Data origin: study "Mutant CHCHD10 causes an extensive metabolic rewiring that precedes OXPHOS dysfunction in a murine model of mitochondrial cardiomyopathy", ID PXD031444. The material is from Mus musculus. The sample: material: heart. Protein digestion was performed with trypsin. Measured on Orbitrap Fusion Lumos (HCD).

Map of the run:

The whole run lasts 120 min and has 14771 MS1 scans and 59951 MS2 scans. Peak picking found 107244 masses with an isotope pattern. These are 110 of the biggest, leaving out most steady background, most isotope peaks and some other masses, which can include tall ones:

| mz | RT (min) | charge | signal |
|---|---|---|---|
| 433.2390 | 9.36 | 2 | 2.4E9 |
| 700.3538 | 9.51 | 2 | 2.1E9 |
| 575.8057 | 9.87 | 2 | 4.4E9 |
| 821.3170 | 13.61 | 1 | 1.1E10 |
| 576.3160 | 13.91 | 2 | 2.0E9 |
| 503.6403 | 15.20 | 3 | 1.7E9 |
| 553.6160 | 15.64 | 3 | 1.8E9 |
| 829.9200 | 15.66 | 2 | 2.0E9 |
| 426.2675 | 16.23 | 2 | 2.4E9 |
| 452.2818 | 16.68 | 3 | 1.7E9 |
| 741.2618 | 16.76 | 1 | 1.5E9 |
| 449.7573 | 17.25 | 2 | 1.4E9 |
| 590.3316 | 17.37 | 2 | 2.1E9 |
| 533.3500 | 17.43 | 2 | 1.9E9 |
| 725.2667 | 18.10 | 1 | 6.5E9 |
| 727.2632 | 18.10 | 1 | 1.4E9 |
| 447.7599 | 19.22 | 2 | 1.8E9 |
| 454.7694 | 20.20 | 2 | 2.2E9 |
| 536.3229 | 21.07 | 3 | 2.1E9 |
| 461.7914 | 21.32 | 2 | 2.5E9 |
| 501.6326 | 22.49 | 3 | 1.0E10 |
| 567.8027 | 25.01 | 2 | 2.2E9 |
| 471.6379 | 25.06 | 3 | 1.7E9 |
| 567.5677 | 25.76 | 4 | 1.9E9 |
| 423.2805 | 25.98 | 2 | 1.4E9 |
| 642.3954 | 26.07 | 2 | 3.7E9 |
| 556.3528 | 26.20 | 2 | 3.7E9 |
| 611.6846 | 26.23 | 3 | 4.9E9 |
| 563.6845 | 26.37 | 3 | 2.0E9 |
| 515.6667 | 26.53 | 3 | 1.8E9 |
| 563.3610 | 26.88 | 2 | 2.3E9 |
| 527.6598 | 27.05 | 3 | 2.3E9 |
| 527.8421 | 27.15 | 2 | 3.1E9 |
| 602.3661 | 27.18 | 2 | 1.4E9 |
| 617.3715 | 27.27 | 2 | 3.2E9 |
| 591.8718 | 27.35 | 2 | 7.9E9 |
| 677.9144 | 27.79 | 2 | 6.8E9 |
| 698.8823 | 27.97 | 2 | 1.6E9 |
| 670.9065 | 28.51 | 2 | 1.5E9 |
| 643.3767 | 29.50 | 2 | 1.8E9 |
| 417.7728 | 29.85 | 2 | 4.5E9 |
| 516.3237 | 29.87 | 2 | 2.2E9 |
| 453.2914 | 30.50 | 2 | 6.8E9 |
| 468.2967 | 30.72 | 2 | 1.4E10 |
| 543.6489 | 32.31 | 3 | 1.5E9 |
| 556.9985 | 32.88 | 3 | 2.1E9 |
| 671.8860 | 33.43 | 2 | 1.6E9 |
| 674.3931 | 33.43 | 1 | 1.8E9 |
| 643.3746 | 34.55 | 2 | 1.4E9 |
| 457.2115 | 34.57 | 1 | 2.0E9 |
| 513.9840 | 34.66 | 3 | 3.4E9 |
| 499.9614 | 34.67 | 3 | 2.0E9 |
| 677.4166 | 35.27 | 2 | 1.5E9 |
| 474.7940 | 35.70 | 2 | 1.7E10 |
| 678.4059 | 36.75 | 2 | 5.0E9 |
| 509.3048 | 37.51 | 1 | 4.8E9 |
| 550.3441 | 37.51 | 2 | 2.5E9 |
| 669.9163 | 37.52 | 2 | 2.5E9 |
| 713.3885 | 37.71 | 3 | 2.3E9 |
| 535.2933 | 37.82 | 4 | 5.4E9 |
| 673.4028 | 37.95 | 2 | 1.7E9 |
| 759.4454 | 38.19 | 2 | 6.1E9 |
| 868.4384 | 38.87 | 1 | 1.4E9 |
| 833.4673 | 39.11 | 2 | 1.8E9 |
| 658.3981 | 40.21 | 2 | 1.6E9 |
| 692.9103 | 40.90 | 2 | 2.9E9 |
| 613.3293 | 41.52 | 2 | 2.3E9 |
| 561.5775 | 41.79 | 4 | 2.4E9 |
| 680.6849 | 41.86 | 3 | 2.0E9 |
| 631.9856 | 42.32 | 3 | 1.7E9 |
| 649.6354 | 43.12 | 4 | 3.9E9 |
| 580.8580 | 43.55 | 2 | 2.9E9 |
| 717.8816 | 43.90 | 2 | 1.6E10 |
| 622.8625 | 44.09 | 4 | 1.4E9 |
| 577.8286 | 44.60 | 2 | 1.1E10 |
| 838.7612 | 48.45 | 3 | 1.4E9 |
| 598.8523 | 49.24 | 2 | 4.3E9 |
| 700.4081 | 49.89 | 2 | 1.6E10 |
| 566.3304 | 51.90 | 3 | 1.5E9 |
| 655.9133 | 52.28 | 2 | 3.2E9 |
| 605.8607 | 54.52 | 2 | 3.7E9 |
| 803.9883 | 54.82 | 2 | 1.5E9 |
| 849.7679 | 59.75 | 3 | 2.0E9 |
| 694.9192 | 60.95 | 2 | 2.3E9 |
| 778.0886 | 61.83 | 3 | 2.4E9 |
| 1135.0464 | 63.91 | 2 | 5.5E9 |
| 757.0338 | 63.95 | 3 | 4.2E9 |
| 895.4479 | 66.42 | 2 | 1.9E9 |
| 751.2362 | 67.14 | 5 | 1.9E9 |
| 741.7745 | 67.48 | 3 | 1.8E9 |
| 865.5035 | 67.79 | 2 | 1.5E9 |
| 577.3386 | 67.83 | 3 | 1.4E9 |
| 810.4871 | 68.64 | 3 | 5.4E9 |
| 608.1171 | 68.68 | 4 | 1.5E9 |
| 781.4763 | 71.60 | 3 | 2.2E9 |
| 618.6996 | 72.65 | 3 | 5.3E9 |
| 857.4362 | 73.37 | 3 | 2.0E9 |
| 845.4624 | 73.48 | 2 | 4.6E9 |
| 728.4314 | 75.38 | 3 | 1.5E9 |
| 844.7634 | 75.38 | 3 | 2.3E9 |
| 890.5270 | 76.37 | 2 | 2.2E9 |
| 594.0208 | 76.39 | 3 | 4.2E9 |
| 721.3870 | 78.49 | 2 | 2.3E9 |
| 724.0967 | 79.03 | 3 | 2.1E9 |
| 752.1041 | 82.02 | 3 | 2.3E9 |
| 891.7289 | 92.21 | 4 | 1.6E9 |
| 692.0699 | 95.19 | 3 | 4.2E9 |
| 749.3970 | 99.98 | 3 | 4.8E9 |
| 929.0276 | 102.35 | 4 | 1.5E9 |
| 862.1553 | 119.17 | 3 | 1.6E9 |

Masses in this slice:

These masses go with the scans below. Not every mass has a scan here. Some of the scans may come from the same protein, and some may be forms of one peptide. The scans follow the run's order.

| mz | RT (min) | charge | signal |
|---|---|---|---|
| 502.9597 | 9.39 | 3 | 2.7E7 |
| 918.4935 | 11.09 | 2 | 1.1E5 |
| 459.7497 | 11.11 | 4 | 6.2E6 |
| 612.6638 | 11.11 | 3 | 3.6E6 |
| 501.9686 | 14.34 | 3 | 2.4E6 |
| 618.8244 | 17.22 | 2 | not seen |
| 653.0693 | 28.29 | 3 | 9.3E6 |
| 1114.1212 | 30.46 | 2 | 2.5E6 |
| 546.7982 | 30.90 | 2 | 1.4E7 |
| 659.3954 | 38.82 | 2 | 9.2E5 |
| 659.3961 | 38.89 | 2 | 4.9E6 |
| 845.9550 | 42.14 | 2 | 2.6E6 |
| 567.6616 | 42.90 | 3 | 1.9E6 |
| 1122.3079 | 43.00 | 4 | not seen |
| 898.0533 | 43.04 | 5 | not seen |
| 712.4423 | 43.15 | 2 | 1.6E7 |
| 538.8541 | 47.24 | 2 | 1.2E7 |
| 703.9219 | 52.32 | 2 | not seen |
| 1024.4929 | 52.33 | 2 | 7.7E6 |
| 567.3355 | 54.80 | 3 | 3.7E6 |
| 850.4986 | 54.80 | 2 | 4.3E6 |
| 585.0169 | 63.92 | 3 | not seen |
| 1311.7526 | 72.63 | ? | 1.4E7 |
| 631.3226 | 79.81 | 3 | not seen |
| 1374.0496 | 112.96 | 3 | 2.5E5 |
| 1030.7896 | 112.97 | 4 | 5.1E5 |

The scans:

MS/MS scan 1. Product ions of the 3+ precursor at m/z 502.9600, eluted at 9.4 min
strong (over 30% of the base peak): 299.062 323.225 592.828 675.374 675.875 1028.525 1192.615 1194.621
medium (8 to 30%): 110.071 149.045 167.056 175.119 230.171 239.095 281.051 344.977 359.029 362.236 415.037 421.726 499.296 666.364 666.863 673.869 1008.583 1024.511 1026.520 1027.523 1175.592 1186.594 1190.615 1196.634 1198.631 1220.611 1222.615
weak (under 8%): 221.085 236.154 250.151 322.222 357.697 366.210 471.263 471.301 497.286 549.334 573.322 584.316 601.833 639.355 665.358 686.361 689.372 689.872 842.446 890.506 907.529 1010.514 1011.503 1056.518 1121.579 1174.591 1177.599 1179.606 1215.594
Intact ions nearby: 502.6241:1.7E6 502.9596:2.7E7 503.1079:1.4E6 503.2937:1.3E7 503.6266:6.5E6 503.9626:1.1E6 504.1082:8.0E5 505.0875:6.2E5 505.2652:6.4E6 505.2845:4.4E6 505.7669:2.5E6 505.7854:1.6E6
Putative peptide: [TMTpro]-GHTGRDQK[TMTpro] (good)
From: Bromodomain-containing protein 4 (Brd4, Q9ESU6)
Identified fragments:
mz,ion
907.529,y5
1008.583,y6
573.322,y7^2+
362.236,b1
499.296,b2
250.151,b2^2+
890.506,y5-NH3
639.355,b4-H2O
471.301,a2
497.286,precursor-NH3^3+
110.071,imm. H

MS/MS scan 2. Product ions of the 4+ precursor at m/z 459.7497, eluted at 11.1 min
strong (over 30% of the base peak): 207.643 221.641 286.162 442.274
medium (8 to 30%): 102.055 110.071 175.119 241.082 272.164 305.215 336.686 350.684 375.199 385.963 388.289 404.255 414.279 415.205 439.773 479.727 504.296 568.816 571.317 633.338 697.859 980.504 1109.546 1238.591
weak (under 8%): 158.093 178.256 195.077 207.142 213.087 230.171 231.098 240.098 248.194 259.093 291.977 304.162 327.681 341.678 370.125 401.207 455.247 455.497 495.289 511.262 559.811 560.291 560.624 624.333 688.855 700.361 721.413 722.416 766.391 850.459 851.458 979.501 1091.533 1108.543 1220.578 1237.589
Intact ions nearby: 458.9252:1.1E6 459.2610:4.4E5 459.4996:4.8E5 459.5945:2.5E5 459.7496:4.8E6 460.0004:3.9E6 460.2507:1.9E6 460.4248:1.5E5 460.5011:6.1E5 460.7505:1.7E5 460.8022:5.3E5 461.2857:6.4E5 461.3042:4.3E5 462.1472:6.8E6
Putative peptide: [TMTpro]-HEEEEAK[TMTpro]AER (firm)
From: Proteasome subunit alpha type-4 (Psma4, Q9R1P0)
Identified fragments:
mz,ion
175.119,y1
304.162,y2
375.199,y3
404.255,y4^2+
439.773,y5^2+
504.296,y6^2+
568.816,y7^2+
633.338,y8^2+
697.859,y9^2+
442.274,b1
221.641,b1^2+
571.317,b2
286.162,b2^2+
700.361,b3
350.684,b3^2+
415.205,b4^2+
479.727,b5^2+
158.093,y1-NH3
495.289,y6-H2O^2+
559.811,y7-H2O^2+
624.333,y8-H2O^2+
688.855,y9-H2O^2+
341.678,b3-H2O^2+
414.279,a1
455.247,precursor-H2O^4+
455.497,precursor-NH3^4+
231.098,int(EE-CO)
241.082,int(EE-H2O)
259.093,int(EE)
102.055,imm. E
110.071,imm. H
305.215,cleaved tag

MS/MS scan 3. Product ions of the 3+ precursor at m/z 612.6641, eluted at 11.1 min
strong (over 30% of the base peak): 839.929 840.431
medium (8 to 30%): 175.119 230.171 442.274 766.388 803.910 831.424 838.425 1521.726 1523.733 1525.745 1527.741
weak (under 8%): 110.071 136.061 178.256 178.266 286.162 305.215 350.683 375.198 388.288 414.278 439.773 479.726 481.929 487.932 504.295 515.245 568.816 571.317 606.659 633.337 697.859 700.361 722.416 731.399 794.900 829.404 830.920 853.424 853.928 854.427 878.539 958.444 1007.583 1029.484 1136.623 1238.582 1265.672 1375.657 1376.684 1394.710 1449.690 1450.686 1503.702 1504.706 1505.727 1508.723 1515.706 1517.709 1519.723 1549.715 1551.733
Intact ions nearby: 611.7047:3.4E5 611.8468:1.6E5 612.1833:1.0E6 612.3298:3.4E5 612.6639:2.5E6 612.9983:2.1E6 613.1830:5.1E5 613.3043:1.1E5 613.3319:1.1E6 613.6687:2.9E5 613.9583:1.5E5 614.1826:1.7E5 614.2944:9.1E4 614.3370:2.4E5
Same neutral mass as scan 2, in a different charge state and at about the same time. Shared peaks include scan 2's b5^2+, y1, y3, y5^2+, y6^2+, y7^2+, y8^2+ and y9^2+.
Putative peptide: [TMTpro]-HEEEEAK[TMTpro]AER (firm)
From: Proteasome subunit alpha type-4 (Psma4, Q9R1P0)
Identified fragments:
mz,ion
175.119,y1
375.198,y3
878.539,y5
439.773,y5^2+
1007.583,y6
504.295,y6^2+
1136.623,y7
568.816,y7^2+
1265.672,y8
633.337,y8^2+
1394.710,y9
697.859,y9^2+
442.274,b1
571.317,b2
286.162,b2^2+
700.361,b3
350.683,b3^2+
829.404,b4
958.444,b5
479.726,b5^2+
1029.484,b6
515.245,b6^2+
731.399,b7^2+
414.278,a1
606.659,precursor-H2O^3+
110.071,imm. H
305.215,cleaved tag

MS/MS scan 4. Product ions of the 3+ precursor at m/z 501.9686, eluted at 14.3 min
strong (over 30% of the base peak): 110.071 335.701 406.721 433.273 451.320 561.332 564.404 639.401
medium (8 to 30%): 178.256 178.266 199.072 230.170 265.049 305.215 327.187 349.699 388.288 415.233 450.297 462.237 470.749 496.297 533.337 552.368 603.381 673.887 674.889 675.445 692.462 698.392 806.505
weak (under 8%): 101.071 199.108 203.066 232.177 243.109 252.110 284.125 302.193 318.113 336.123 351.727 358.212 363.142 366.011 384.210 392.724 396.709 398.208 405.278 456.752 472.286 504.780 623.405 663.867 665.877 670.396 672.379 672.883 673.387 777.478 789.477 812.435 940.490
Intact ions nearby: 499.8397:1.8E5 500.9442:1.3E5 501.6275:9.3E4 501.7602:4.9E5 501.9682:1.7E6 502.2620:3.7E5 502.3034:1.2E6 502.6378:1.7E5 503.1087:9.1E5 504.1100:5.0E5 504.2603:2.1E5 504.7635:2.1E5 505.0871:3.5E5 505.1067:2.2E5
Putative peptide: [TMTpro]-QQHNQLK[TMTpro] (firm)
From: Rab GTPase-binding effector protein 1 (Rabep1, O35551)
Identified fragments:
mz,ion
451.320,y1
564.404,y2
692.462,y3
806.505,y4
472.286,y5^2+
433.273,b1
561.332,b2
698.392,b3
349.699,b3^2+
812.435,b4
406.721,b4^2+
940.490,b5
470.749,b5^2+
789.477,y4-NH3
398.208,b4-NH3^2+
462.237,b5-NH3^2+
405.278,a1
533.337,a2
670.396,a3
496.297,precursor-NH3^3+
243.109,int(NQ)
252.110,int(HN)
101.071,imm. Q
110.071,imm. H
305.215,cleaved tag

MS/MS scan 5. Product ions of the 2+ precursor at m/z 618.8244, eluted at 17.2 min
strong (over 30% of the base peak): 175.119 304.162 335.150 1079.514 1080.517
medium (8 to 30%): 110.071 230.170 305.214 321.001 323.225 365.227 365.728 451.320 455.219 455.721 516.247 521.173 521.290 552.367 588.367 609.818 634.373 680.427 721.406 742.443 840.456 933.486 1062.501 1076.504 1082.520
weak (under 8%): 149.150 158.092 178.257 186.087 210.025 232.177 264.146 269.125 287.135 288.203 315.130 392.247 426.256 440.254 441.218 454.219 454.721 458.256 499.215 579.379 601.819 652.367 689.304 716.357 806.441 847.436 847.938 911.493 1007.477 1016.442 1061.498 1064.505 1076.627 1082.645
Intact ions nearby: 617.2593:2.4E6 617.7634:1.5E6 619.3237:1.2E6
Putative peptide: [TMTpro]-SEISPDER (firm)
From: SEC24 homolog D, COPII coat complex component (Sec24d, Q6NXL1)
Identified fragments:
mz,ion
175.119,y1
304.162,y2
516.247,y4
716.357,y6
392.247,b1
521.290,b2
634.373,b3
721.406,b4
933.486,b6
158.092,y1-NH3
287.135,y2-NH3
499.215,y4-NH3
609.818,precursor-H2O^2+
305.214,cleaved tag

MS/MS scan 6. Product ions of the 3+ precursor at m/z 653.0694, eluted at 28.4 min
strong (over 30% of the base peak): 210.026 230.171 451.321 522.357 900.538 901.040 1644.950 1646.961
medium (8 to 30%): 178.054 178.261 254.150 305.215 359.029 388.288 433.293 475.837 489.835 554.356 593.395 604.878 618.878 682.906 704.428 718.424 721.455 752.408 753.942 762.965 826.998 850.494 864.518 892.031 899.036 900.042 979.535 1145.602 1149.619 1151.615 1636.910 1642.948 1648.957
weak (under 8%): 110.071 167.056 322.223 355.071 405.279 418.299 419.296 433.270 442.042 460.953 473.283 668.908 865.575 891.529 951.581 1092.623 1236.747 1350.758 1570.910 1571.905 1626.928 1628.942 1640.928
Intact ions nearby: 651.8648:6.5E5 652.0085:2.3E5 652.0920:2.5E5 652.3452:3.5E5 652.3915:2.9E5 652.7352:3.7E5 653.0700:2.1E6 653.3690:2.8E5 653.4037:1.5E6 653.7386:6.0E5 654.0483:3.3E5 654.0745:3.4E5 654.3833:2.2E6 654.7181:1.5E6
Putative peptide: [TMTpro]-QK[TMTpro]IEEQAAK[TMTpro] (firm)
From: Complement C5 (C5, P06684)
Identified fragments:
mz,ion
451.321,y1
522.357,y2
593.395,y3
721.455,y4
850.494,y5
979.535,y6
1092.623,y7
762.965,y8^2+
433.270,b1
865.575,b2
433.293,b2^2+
489.835,b3^2+
554.356,b4^2+
1236.747,b5
618.878,b5^2+
682.906,b6^2+
718.424,b7^2+
753.942,b8^2+
704.428,y4-NH3
405.279,a1
305.215,cleaved tag

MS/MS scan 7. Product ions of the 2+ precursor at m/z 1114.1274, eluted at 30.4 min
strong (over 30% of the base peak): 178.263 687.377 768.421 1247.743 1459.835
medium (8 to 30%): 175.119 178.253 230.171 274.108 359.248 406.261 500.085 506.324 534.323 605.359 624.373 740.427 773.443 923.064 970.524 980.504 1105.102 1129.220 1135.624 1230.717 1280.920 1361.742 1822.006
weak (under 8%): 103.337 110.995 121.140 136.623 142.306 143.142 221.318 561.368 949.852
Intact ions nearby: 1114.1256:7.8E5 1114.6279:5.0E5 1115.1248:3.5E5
Putative peptide: [TMTpro]-TQAYPDQK[TMTpro]PGTSGLR (firm)
From: Phosphoglucomutase-1 (Pgm1, Q9D0F9)
Identified fragments:
mz,ion
175.119,y1
687.377,y7
1247.743,y9
624.373,y9^2+
1459.835,y11
1822.006,y14
406.261,b1
534.323,b2
605.359,b3
768.421,b4
980.504,b6
970.524,b13^2+
1230.717,y9-NH3
506.324,a2
740.427,a4
1105.102,precursor-H2O^2+
561.368,int(QK[TMTpro])

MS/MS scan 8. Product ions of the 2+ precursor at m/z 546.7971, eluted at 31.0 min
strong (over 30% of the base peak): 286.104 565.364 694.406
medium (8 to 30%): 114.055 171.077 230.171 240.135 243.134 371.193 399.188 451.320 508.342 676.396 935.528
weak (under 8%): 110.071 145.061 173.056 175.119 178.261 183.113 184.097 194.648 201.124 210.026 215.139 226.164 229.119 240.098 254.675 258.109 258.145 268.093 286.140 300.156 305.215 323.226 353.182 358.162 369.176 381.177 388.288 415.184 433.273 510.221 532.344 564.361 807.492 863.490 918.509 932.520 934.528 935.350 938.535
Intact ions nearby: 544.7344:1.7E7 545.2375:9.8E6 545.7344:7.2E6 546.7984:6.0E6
Putative peptide: [Acetyl]-AGDLEGGK[TMTpro] (firm)
From: COMM domain-containing protein 1 (Commd1, Q8K4M5)
Identified fragments:
mz,ion
451.320,y1
508.342,y2
565.364,y3
694.406,y4
807.492,y5
114.055,b1
171.077,b2
286.104,b3
399.188,b4
676.396,y4-H2O
268.093,b3-H2O
381.177,b4-H2O
510.221,b5-H2O
258.109,a3
371.193,a4
145.061,int(GD-CO)
173.056,int(GD)
201.124,int(DL-CO)
215.139,int(LE-CO)
229.119,int(DL)
243.134,int(LE)
286.140,int(GDL)
300.156,int(LEG)
358.162,int(DLE)
415.184,int(GDLE)
305.215,cleaved tag

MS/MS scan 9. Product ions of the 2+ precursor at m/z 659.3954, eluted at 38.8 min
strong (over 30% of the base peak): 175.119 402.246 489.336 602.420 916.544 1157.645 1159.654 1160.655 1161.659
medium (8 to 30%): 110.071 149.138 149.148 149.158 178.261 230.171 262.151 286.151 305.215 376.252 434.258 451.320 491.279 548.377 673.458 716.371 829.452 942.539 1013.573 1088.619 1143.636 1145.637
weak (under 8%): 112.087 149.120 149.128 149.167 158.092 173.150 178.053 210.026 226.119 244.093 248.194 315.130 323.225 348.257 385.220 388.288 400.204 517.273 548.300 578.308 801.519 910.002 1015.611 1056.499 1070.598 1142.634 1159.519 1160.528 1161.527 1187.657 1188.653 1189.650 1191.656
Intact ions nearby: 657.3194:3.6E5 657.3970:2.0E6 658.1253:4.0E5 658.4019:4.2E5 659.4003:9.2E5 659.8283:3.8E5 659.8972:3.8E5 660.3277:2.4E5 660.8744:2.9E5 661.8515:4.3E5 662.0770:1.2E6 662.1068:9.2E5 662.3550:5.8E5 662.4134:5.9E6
Putative peptide: [TMTpro]-AILAQDVQR (firm)
From: Adhesion G protein-coupled receptor F5 (Adgrf5, G5E8Q8)
Identified fragments:
mz,ion
175.119,y1
402.246,y3
517.273,y4
716.371,y6
829.452,y7
942.539,y8
376.252,b1
489.336,b2
602.420,b3
673.458,b4
801.519,b5
916.544,b6
1015.611,b7
158.092,y1-NH3
286.151,y2-NH3
385.220,y3-NH3
348.257,a1
315.130,int(AQD)
112.087,imm. R-NH3
305.215,cleaved tag

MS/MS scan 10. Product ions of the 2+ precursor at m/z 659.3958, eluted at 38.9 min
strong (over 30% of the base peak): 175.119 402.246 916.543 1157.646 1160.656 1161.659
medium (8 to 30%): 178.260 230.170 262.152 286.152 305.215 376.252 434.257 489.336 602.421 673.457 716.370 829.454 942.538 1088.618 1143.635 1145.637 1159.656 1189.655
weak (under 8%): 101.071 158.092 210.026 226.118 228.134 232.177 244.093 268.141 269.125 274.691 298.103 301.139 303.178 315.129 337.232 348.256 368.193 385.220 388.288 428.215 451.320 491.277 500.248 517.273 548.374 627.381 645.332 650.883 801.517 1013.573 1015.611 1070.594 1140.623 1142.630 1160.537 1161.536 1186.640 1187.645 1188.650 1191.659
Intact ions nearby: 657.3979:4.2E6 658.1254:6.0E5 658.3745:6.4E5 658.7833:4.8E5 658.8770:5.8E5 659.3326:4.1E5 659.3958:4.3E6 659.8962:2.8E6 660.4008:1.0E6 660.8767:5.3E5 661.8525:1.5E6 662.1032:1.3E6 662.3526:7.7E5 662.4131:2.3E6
Same precursor as scan 9 and at about the same time. Shared peaks include that scan's b6, b7, y1, y3, y4, y6, y7 and y8.
Putative peptide: [TMTpro]-AILAQDVQR (firm)
From: Adhesion G protein-coupled receptor F5 (Adgrf5, G5E8Q8)
Identified fragments:
mz,ion
175.119,y1
303.178,y2
402.246,y3
517.273,y4
645.332,y5
716.370,y6
829.454,y7
942.538,y8
376.252,b1
489.336,b2
602.421,b3
673.457,b4
801.517,b5
916.543,b6
1015.611,b7
158.092,y1-NH3
286.152,y2-NH3
385.220,y3-NH3
500.248,y4-NH3
348.256,a1
650.883,precursor-NH3^2+
228.134,int(VQ)
244.093,int(QD)
315.129,int(AQD)
428.215,int(LAQD)
101.071,imm. Q
305.215,cleaved tag

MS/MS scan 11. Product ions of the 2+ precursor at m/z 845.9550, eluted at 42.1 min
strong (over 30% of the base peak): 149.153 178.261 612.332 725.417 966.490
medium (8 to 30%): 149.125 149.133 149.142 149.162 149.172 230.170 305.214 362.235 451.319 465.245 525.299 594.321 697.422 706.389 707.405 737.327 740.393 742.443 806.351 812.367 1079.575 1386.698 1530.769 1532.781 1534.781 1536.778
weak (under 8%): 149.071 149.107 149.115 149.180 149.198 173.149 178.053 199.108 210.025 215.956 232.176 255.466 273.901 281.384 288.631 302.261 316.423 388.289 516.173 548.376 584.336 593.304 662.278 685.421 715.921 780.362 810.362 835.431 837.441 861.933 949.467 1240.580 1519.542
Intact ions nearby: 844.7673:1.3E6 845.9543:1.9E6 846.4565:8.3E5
Putative peptide: [TMTpro]-C[Carbamidomethyl]QLENGSFK[TMTpro] (firm)
From: Complement C5 (C5, P06684)
Identified fragments:
mz,ion
451.319,y1
685.421,y3
742.443,y4
465.245,b1
593.304,b2
706.389,b3
835.431,b4
949.467,b5
725.417,y4-NH3
837.441,precursor-NH3^2+
305.214,cleaved tag

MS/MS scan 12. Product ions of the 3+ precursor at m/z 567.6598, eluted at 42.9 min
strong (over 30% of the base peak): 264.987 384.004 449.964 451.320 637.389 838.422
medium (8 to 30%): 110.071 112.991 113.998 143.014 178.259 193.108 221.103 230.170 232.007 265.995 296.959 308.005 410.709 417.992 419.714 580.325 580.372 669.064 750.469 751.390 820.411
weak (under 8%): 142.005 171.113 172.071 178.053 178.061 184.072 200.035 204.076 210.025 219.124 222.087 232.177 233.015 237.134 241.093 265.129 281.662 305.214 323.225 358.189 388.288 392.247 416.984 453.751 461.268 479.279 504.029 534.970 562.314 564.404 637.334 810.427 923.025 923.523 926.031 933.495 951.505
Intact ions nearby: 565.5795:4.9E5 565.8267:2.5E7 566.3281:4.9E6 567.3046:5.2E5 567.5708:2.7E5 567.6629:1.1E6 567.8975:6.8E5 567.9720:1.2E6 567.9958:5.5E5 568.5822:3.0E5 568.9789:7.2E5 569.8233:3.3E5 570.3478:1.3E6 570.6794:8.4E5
Putative peptide: [TMTpro]-SSTGNSILGEK[TMTpro] (firm)
From: GTPase IMAP family member 4 (Gimap4, Q99JY3)
Identified fragments:
mz,ion
451.320,y1
637.389,y3
750.469,y4
392.247,b1
479.279,b2
580.325,b3
751.390,b5
838.422,b6
951.505,b7
461.268,b2-H2O
562.314,b3-H2O
820.411,b6-H2O
933.495,b7-H2O
810.427,a6
305.214,cleaved tag

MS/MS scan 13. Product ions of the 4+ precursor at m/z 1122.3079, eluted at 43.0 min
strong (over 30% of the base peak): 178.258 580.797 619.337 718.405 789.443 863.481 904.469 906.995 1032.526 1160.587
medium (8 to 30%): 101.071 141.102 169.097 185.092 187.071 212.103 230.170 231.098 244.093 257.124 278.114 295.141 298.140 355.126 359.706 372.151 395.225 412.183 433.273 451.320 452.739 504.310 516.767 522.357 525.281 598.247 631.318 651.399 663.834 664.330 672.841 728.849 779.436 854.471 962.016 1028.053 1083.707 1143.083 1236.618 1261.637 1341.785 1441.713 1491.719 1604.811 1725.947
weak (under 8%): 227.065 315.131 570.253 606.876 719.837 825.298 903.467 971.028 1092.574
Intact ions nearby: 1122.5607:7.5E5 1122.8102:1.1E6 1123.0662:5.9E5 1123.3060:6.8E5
Putative peptide: [TMTpro]-QADVADQQTTELPAENGETENQSPASEEEK[TMTpro]EAK[TMTpro] (firm)
From: Non-histone chromosomal protein HMG-14 (Hmgn1, P18608)
Identified fragments:
mz,ion
451.320,y1
522.357,y2
651.399,y3
1083.707,y4
606.876,y5^2+
1341.785,y6
779.436,y8^2+
1725.947,y10
863.481,y10^2+
906.995,y11^2+
971.028,y12^2+
1028.053,y13^2+
1092.574,y14^2+
1143.083,y15^2+
1441.713,y21^2+
433.273,b1
504.310,b2
619.337,b3
718.405,b4
789.443,b5
904.469,b6
1032.526,b7
1160.587,b8
1261.637,b9
1491.719,b11
1604.811,b12
854.471,y10-H2O^2+
962.016,y12-H2O^2+
141.102,int(PA-CO)
169.097,int(PA)
185.092,int(SP)
187.071,int(AD)
231.098,int(TE)
244.093,int(DQ)
257.124,int(QQ)
298.140,int(PAE)
315.131,int(ADQ)
372.151,int(DQQ)
412.183,int(PAEN)
598.247,int(PAENGE)
101.071,imm. Q

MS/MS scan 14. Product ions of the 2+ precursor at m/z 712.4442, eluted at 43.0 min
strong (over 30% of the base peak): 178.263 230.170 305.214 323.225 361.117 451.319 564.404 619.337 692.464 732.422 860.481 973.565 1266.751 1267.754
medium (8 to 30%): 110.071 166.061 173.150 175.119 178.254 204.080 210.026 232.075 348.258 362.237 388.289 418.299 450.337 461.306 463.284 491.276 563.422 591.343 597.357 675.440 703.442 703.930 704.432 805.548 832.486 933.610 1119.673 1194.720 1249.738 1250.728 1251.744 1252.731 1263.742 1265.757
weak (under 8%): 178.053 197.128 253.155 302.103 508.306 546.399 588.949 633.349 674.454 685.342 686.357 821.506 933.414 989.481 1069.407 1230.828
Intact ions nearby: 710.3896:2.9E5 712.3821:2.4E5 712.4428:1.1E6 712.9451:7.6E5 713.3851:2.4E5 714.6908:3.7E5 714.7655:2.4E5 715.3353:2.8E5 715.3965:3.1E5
Putative peptide: [TMTpro]-GEQIQLK[TMTpro] (firm)
From: Complement C5 (C5, P06684)
Identified fragments:
mz,ion
451.319,y1
564.404,y2
692.464,y3
805.548,y4
933.610,y5
362.237,b1
491.276,b2
619.337,b3
732.422,b4
860.481,b5
973.565,b6
674.454,y3-H2O
675.440,y3-NH3
463.284,a2
591.343,a3
704.432,a4
832.486,a5
703.442,precursor-H2O^2+
703.930,precursor-NH3^2+
305.214,cleaved tag

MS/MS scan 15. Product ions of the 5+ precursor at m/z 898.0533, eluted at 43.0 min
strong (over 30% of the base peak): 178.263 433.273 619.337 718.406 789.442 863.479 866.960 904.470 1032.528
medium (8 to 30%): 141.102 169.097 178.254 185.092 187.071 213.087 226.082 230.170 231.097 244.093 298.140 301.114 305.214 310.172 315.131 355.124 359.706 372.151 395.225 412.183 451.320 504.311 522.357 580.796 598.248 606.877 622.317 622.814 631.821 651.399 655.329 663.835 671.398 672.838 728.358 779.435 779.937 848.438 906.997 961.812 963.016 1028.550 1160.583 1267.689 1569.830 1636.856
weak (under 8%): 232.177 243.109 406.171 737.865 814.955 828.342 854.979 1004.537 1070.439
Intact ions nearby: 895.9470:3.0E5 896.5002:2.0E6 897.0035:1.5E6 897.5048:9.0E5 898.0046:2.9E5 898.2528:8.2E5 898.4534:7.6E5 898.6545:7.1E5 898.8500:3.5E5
Same neutral mass as scan 13, in a different charge state and at about the same time. Recurring here: that scan's b8, y1, y2, y3, y5^2+, y8^2+, y10^2+ and y11^2+.
Putative peptide: [TMTpro]-QADVADQQTTELPAENGETENQSPASEEEK[TMTpro]EAK[TMTpro] (firm)
From: Non-histone chromosomal protein HMG-14 (Hmgn1, P18608)
Identified fragments:
mz,ion
451.320,y1
522.357,y2
651.399,y3
606.877,y5^2+
671.398,y6^2+
779.435,y8^2+
814.955,y9^2+
863.479,y10^2+
906.997,y11^2+
433.273,b1
504.311,b2
619.337,b3
718.406,b4
789.442,b5
904.470,b6
1032.528,b7
1160.583,b8
1004.537,a7
141.102,int(PA-CO)
169.097,int(PA)
185.092,int(SP)
187.071,int(AD)
213.087,int(TE-H2O)
231.097,int(TE)
243.109,int(NQ)
244.093,int(DQ)
298.140,int(PAE)
301.114,int(ENG)
315.131,int(ADQ)
372.151,int(DQQ)
412.183,int(PAEN)
598.248,int(PAENGE)
305.214,cleaved tag

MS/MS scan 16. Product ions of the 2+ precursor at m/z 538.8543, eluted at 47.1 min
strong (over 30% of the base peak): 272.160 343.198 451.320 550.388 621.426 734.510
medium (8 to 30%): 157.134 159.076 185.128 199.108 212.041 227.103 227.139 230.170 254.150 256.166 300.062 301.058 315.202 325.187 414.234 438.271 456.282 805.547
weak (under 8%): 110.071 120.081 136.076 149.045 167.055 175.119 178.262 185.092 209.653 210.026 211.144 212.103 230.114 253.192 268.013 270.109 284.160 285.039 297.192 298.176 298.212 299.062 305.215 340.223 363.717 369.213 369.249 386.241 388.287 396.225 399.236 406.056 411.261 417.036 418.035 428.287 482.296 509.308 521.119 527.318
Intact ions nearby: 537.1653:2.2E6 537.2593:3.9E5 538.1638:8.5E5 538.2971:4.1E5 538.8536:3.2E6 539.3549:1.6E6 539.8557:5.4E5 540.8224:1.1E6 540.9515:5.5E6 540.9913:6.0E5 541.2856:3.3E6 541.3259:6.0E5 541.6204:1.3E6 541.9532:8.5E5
Putative peptide: SALALAVK[TMTpro] (firm)
From: Proteasome subunit alpha type-4 (Psma4, Q9R1P0)
Identified fragments:
mz,ion
451.320,y1
550.388,y2
621.426,y3
734.510,y4
805.547,y5
159.076,b2
272.160,b3
343.198,b4
456.282,b5
527.318,b6
254.150,b3-H2O
325.187,b4-H2O
438.271,b5-H2O
509.308,b6-H2O
315.202,a4
428.287,a5
157.134,int(AL-CO)
185.128,int(AL)
256.166,int(ALA)
298.212,int(LAL)
369.249,int(ALAL)
305.215,cleaved tag

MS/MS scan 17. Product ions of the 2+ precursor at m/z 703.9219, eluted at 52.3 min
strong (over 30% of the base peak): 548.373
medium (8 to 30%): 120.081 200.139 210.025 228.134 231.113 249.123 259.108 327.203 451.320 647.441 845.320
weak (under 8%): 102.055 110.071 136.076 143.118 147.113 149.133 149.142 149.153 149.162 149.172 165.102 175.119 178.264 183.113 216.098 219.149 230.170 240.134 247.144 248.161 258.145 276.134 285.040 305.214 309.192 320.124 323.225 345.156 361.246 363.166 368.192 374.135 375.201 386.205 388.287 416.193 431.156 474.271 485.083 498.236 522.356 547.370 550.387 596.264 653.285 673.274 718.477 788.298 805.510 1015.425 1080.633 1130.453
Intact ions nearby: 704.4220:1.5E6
Putative peptide: NIVFQSAVPK[TMTpro] (firm)
From: ADP-ribosylation factor-binding protein GGA1 (Gga1, Q8R0H9)
Identified fragments:
mz,ion
451.320,y1
548.373,y2
647.441,y3
718.477,y4
805.510,y5
1080.633,y7
228.134,b2
327.203,b3
474.271,b4
309.192,b3-H2O
200.139,a2
216.098,int(QS)
219.149,int(VF-CO)
240.134,int(SAV-H2O)
247.144,int(VF)
258.145,int(SAV)
276.134,int(FQ)
345.156,int(FQS-H2O)
363.166,int(FQS)
375.201,int(VFQ)
386.205,int(QSAV)
120.081,imm. F
305.214,cleaved tag

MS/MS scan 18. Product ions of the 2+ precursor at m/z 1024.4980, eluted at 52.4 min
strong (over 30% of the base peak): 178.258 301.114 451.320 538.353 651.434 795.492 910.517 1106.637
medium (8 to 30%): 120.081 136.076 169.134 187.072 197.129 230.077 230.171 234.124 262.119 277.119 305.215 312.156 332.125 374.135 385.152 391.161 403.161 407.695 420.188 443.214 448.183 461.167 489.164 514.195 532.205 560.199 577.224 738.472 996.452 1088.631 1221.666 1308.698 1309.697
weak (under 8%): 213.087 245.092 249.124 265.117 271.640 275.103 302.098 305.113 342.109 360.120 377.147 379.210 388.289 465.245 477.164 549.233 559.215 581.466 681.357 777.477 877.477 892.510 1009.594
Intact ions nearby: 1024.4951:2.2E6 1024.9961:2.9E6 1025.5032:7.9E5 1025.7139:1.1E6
Putative peptide: ADNFEYSDPVDGSISK[TMTpro] (firm)
From: Phosphoglucomutase-1 (Pgm1, Q9D0F9)
Identified fragments:
mz,ion
451.320,y1
538.353,y2
651.434,y3
738.472,y4
795.492,y5
910.517,y6
1009.594,y7
1106.637,y8
1221.666,y9
1308.698,y10
187.072,b2
301.114,b3
448.183,b4
577.224,b5
777.477,y5-H2O
892.510,y6-H2O
1088.631,y8-H2O
559.215,b5-H2O
560.199,b5-NH3
420.188,a4
549.233,a5
169.134,int(PV-CO)
197.129,int(PV)
213.087,int(DP)
230.077,int(DN)
234.124,int(NF-CO)
249.124,int(FE-CO)
262.119,int(NF)
277.119,int(FE)
312.156,int(DPV)
377.147,int(DNF)
391.161,int(NFE)
120.081,imm. F
136.076,imm. Y
305.215,cleaved tag
1309.697,y10 M+1

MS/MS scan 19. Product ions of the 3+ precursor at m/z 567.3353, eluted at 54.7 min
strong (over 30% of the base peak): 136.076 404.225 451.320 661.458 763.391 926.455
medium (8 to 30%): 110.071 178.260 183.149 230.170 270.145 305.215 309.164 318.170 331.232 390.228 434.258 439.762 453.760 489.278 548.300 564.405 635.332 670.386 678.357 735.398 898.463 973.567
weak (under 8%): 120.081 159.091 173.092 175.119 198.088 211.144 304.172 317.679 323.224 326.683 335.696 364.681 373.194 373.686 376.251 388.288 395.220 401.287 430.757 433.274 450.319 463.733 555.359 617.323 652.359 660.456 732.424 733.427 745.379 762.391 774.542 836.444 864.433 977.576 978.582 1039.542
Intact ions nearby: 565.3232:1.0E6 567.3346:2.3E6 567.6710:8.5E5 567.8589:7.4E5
Putative peptide: [TMTpro]-ENSQYLPIK[TMTpro] (firm)
From: Complement C5 (C5, P06684)
Identified fragments:
mz,ion
451.320,y1
564.405,y2
661.458,y3
331.232,y3^2+
774.542,y4
434.258,b1
548.300,b2
635.332,b3
763.391,b4
926.455,b5
1039.542,b6
617.323,b3-H2O
745.379,b4-H2O
735.398,a4
898.463,a5
183.149,int(LP-CO)
211.144,int(LP)
136.076,imm. Y
305.215,cleaved tag

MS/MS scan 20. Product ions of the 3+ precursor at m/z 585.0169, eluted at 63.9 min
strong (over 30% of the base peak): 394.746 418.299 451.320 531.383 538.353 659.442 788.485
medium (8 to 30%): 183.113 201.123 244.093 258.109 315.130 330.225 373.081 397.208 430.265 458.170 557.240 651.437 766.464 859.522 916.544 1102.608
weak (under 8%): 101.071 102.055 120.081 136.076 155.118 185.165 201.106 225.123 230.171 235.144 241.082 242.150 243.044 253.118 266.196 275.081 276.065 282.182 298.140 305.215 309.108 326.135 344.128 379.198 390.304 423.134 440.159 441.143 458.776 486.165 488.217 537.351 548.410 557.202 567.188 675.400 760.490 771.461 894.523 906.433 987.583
Putative peptide: [TMTpro]-ILQEAGADISK[TMTpro] (firm)
From: N-acetyltaurine hydrolase (Pter, Q60866)
Identified fragments:
mz,ion
451.320,y1
538.353,y2
651.437,y3
766.464,y4
894.523,y6
418.299,b1
531.383,b2
659.442,b3
788.485,b4
859.522,b5
916.544,b6
987.583,b7
1102.608,b8
771.461,b4-NH3
390.304,a1
760.490,a4
183.113,int(IS-H2O)
201.123,int(IS)
242.150,int(LQ)
244.093,int(GAD)
258.109,int(QE)
315.130,int(AGAD)
101.071,imm. Q
102.055,imm. E
305.215,cleaved tag

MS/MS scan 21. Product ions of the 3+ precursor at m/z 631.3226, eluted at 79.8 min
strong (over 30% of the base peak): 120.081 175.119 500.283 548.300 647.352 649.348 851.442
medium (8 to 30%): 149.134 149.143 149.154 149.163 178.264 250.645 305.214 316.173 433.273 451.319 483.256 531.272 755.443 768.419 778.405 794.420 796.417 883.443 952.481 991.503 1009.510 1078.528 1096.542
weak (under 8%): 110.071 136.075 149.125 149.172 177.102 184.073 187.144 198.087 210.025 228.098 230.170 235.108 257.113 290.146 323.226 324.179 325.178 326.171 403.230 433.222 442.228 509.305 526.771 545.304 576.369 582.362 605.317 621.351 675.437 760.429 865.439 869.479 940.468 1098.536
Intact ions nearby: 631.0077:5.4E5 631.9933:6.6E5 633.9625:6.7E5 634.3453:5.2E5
Putative peptide: [TMTpro]-QDTFSGTGFFPLDR (firm)
From: Ubiquitin carboxyl-terminal hydrolase 15 (Usp15, Q8R5H1)
Identified fragments:
mz,ion
175.119,y1
290.146,y2
403.230,y3
500.283,y4
250.645,y4^2+
647.352,y5
324.179,y5^2+
794.420,y6
851.442,y7
952.481,y8
1009.510,y9
1096.542,y10
433.273,b1
548.300,b2
649.348,b3
796.417,b4
883.443,b5
940.468,b6
1098.536,b8
483.256,y4-NH3
991.503,y9-H2O
1078.528,y10-H2O
531.272,b2-NH3
778.405,b4-H2O
865.439,b5-H2O
621.351,a3
768.419,a4
235.108,int(FS)
326.171,int(PLD)
120.081,imm. F
305.214,cleaved tag

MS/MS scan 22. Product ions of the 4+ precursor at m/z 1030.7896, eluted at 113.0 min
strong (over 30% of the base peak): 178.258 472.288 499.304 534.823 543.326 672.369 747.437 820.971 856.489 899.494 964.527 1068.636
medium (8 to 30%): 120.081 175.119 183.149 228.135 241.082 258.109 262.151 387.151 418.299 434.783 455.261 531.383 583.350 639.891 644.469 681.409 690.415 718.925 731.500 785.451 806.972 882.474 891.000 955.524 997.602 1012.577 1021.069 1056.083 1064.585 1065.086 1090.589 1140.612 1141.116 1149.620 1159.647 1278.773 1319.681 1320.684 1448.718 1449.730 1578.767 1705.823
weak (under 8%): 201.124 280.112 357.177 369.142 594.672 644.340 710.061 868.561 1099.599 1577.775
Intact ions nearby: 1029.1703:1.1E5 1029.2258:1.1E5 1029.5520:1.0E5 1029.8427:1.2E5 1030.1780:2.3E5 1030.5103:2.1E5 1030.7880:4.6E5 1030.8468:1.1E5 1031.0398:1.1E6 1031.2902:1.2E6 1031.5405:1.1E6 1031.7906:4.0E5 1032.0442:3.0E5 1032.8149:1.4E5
Putative peptide: [TMTpro]-LLISHEAPLTGGFASEISSTVQEEC[Carbamidomethyl]FLNLEAPISR (firm)
From: 2-oxoisovalerate dehydrogenase subunit beta, mitochondrial (Bckdhb, Q6P3A8)
Identified fragments:
mz,ion
175.119,y1
262.151,y2
472.288,y4
543.326,y5
672.369,y6
785.451,y7
899.494,y8
1012.577,y9
1159.647,y10
1319.681,y11
1448.718,y12
1577.775,y13
1705.823,y14
418.299,b1
531.383,b2
644.469,b3
731.500,b4
868.561,b5
434.783,b5^2+
997.602,b6
499.304,b6^2+
1068.636,b7
534.823,b7^2+
583.350,b8^2+
1278.773,b9
639.891,b9^2+
690.415,b10^2+
718.925,b11^2+
747.437,b12^2+
820.971,b13^2+
856.489,b14^2+
964.527,b16^2+
1021.069,b17^2+
1064.585,b18^2+
455.261,y4-NH3
228.135,y4-NH3^2+
882.474,y8-NH3
681.409,b10-H2O^2+
891.000,b15-H2O^2+
955.524,b16-H2O^2+
1149.620,b20-H2O^2+
201.124,int(IS)
258.109,int(QE)
357.177,int(VQE)
369.142,int(QEE-H2O)
387.151,int(QEE)
120.081,imm. F
1065.086,b18^2+ M+1
1320.684,y11 M+1
1449.730,y12 M+1
1578.767,y13 M+1

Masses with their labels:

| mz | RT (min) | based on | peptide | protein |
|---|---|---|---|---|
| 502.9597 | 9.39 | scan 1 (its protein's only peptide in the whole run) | [TMTpro]-GHTGRDQK[TMTpro] | Brd4 (rests on one peptide) |
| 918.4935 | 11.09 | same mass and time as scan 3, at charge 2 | [TMTpro]-HEEEEAK[TMTpro]AER | Psma4 |
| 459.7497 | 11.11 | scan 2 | [TMTpro]-HEEEEAK[TMTpro]AER | Psma4 |
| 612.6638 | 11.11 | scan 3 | [TMTpro]-HEEEEAK[TMTpro]AER | Psma4 |
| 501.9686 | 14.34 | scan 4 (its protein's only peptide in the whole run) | [TMTpro]-QQHNQLK[TMTpro] | Rabep1 (rests on one peptide) |
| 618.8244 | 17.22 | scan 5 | [TMTpro]-SEISPDER | Sec24d |
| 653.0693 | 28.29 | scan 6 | [TMTpro]-QK[TMTpro]IEEQAAK[TMTpro] | C5 |
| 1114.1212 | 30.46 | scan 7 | [TMTpro]-TQAYPDQK[TMTpro]PGTSGLR | Pgm1 |
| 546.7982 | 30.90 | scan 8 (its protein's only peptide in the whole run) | [Acetyl]-AGDLEGGK[TMTpro] | Commd1 (rests on one peptide) |
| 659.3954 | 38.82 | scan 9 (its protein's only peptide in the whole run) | [TMTpro]-AILAQDVQR | Adgrf5 (rests on one peptide) |
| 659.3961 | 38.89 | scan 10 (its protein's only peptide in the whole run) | [TMTpro]-AILAQDVQR | Adgrf5 (rests on one peptide) |
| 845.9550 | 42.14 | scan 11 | [TMTpro]-C[Carbamidomethyl]QLENGSFK[TMTpro] | C5 |
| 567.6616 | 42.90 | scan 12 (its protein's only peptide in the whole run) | [TMTpro]-SSTGNSILGEK[TMTpro] | Gimap4 (rests on one peptide) |
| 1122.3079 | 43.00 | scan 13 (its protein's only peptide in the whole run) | [TMTpro]-QADVADQQTTELPAENGETENQSPASEEEK[TMTpro]EAK[TMTpro] | Hmgn1 (rests on one peptide) |
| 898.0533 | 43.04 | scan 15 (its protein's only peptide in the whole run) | [TMTpro]-QADVADQQTTELPAENGETENQSPASEEEK[TMTpro]EAK[TMTpro] | Hmgn1 (rests on one peptide) |
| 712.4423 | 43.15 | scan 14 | [TMTpro]-GEQIQLK[TMTpro] | C5 |
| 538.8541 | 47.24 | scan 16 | SALALAVK[TMTpro] | Psma4 |
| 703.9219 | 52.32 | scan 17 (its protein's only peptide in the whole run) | NIVFQSAVPK[TMTpro] | Gga1 (rests on one peptide) |
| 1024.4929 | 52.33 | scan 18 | ADNFEYSDPVDGSISK[TMTpro] | Pgm1 |
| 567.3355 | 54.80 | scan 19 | [TMTpro]-ENSQYLPIK[TMTpro] | C5 |
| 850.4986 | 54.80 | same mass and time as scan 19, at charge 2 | [TMTpro]-ENSQYLPIK[TMTpro] | C5 |
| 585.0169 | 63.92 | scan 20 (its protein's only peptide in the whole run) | [TMTpro]-ILQEAGADISK[TMTpro] | Pter (rests on one peptide) |
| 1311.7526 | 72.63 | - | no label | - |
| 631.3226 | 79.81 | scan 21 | [TMTpro]-QDTFSGTGFFPLDR | Usp15 |
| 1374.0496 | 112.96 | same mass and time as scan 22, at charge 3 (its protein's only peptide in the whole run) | [TMTpro]-LLISHEAPLTGGFASEISSTVQEEC[Carbamidomethyl]FLNLEAPISR | Bckdhb (rests on one peptide) |
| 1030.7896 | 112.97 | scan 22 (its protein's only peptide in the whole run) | [TMTpro]-LLISHEAPLTGGFASEISSTVQEEC[Carbamidomethyl]FLNLEAPISR | Bckdhb (rests on one peptide) |

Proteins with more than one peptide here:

- Scans 2, 3 and 16: 2 peptides of Proteasome subunit alpha type-4 (Psma4, Q9R1P0). These scans cover residues 188-195 and 240-249 of its 261 residues.
- Scans 6, 11, 14 and 19: 4 peptides of Complement C5 (C5, P06684). These scans cover residues 685-693, 840-846 and 1115-1132 of its 1680 residues.
- Scans 7 and 18: 2 peptides of Phosphoglucomutase-1 (Pgm1, Q9D0F9). These scans cover residues 9-23 and 471-486 of its 562 residues.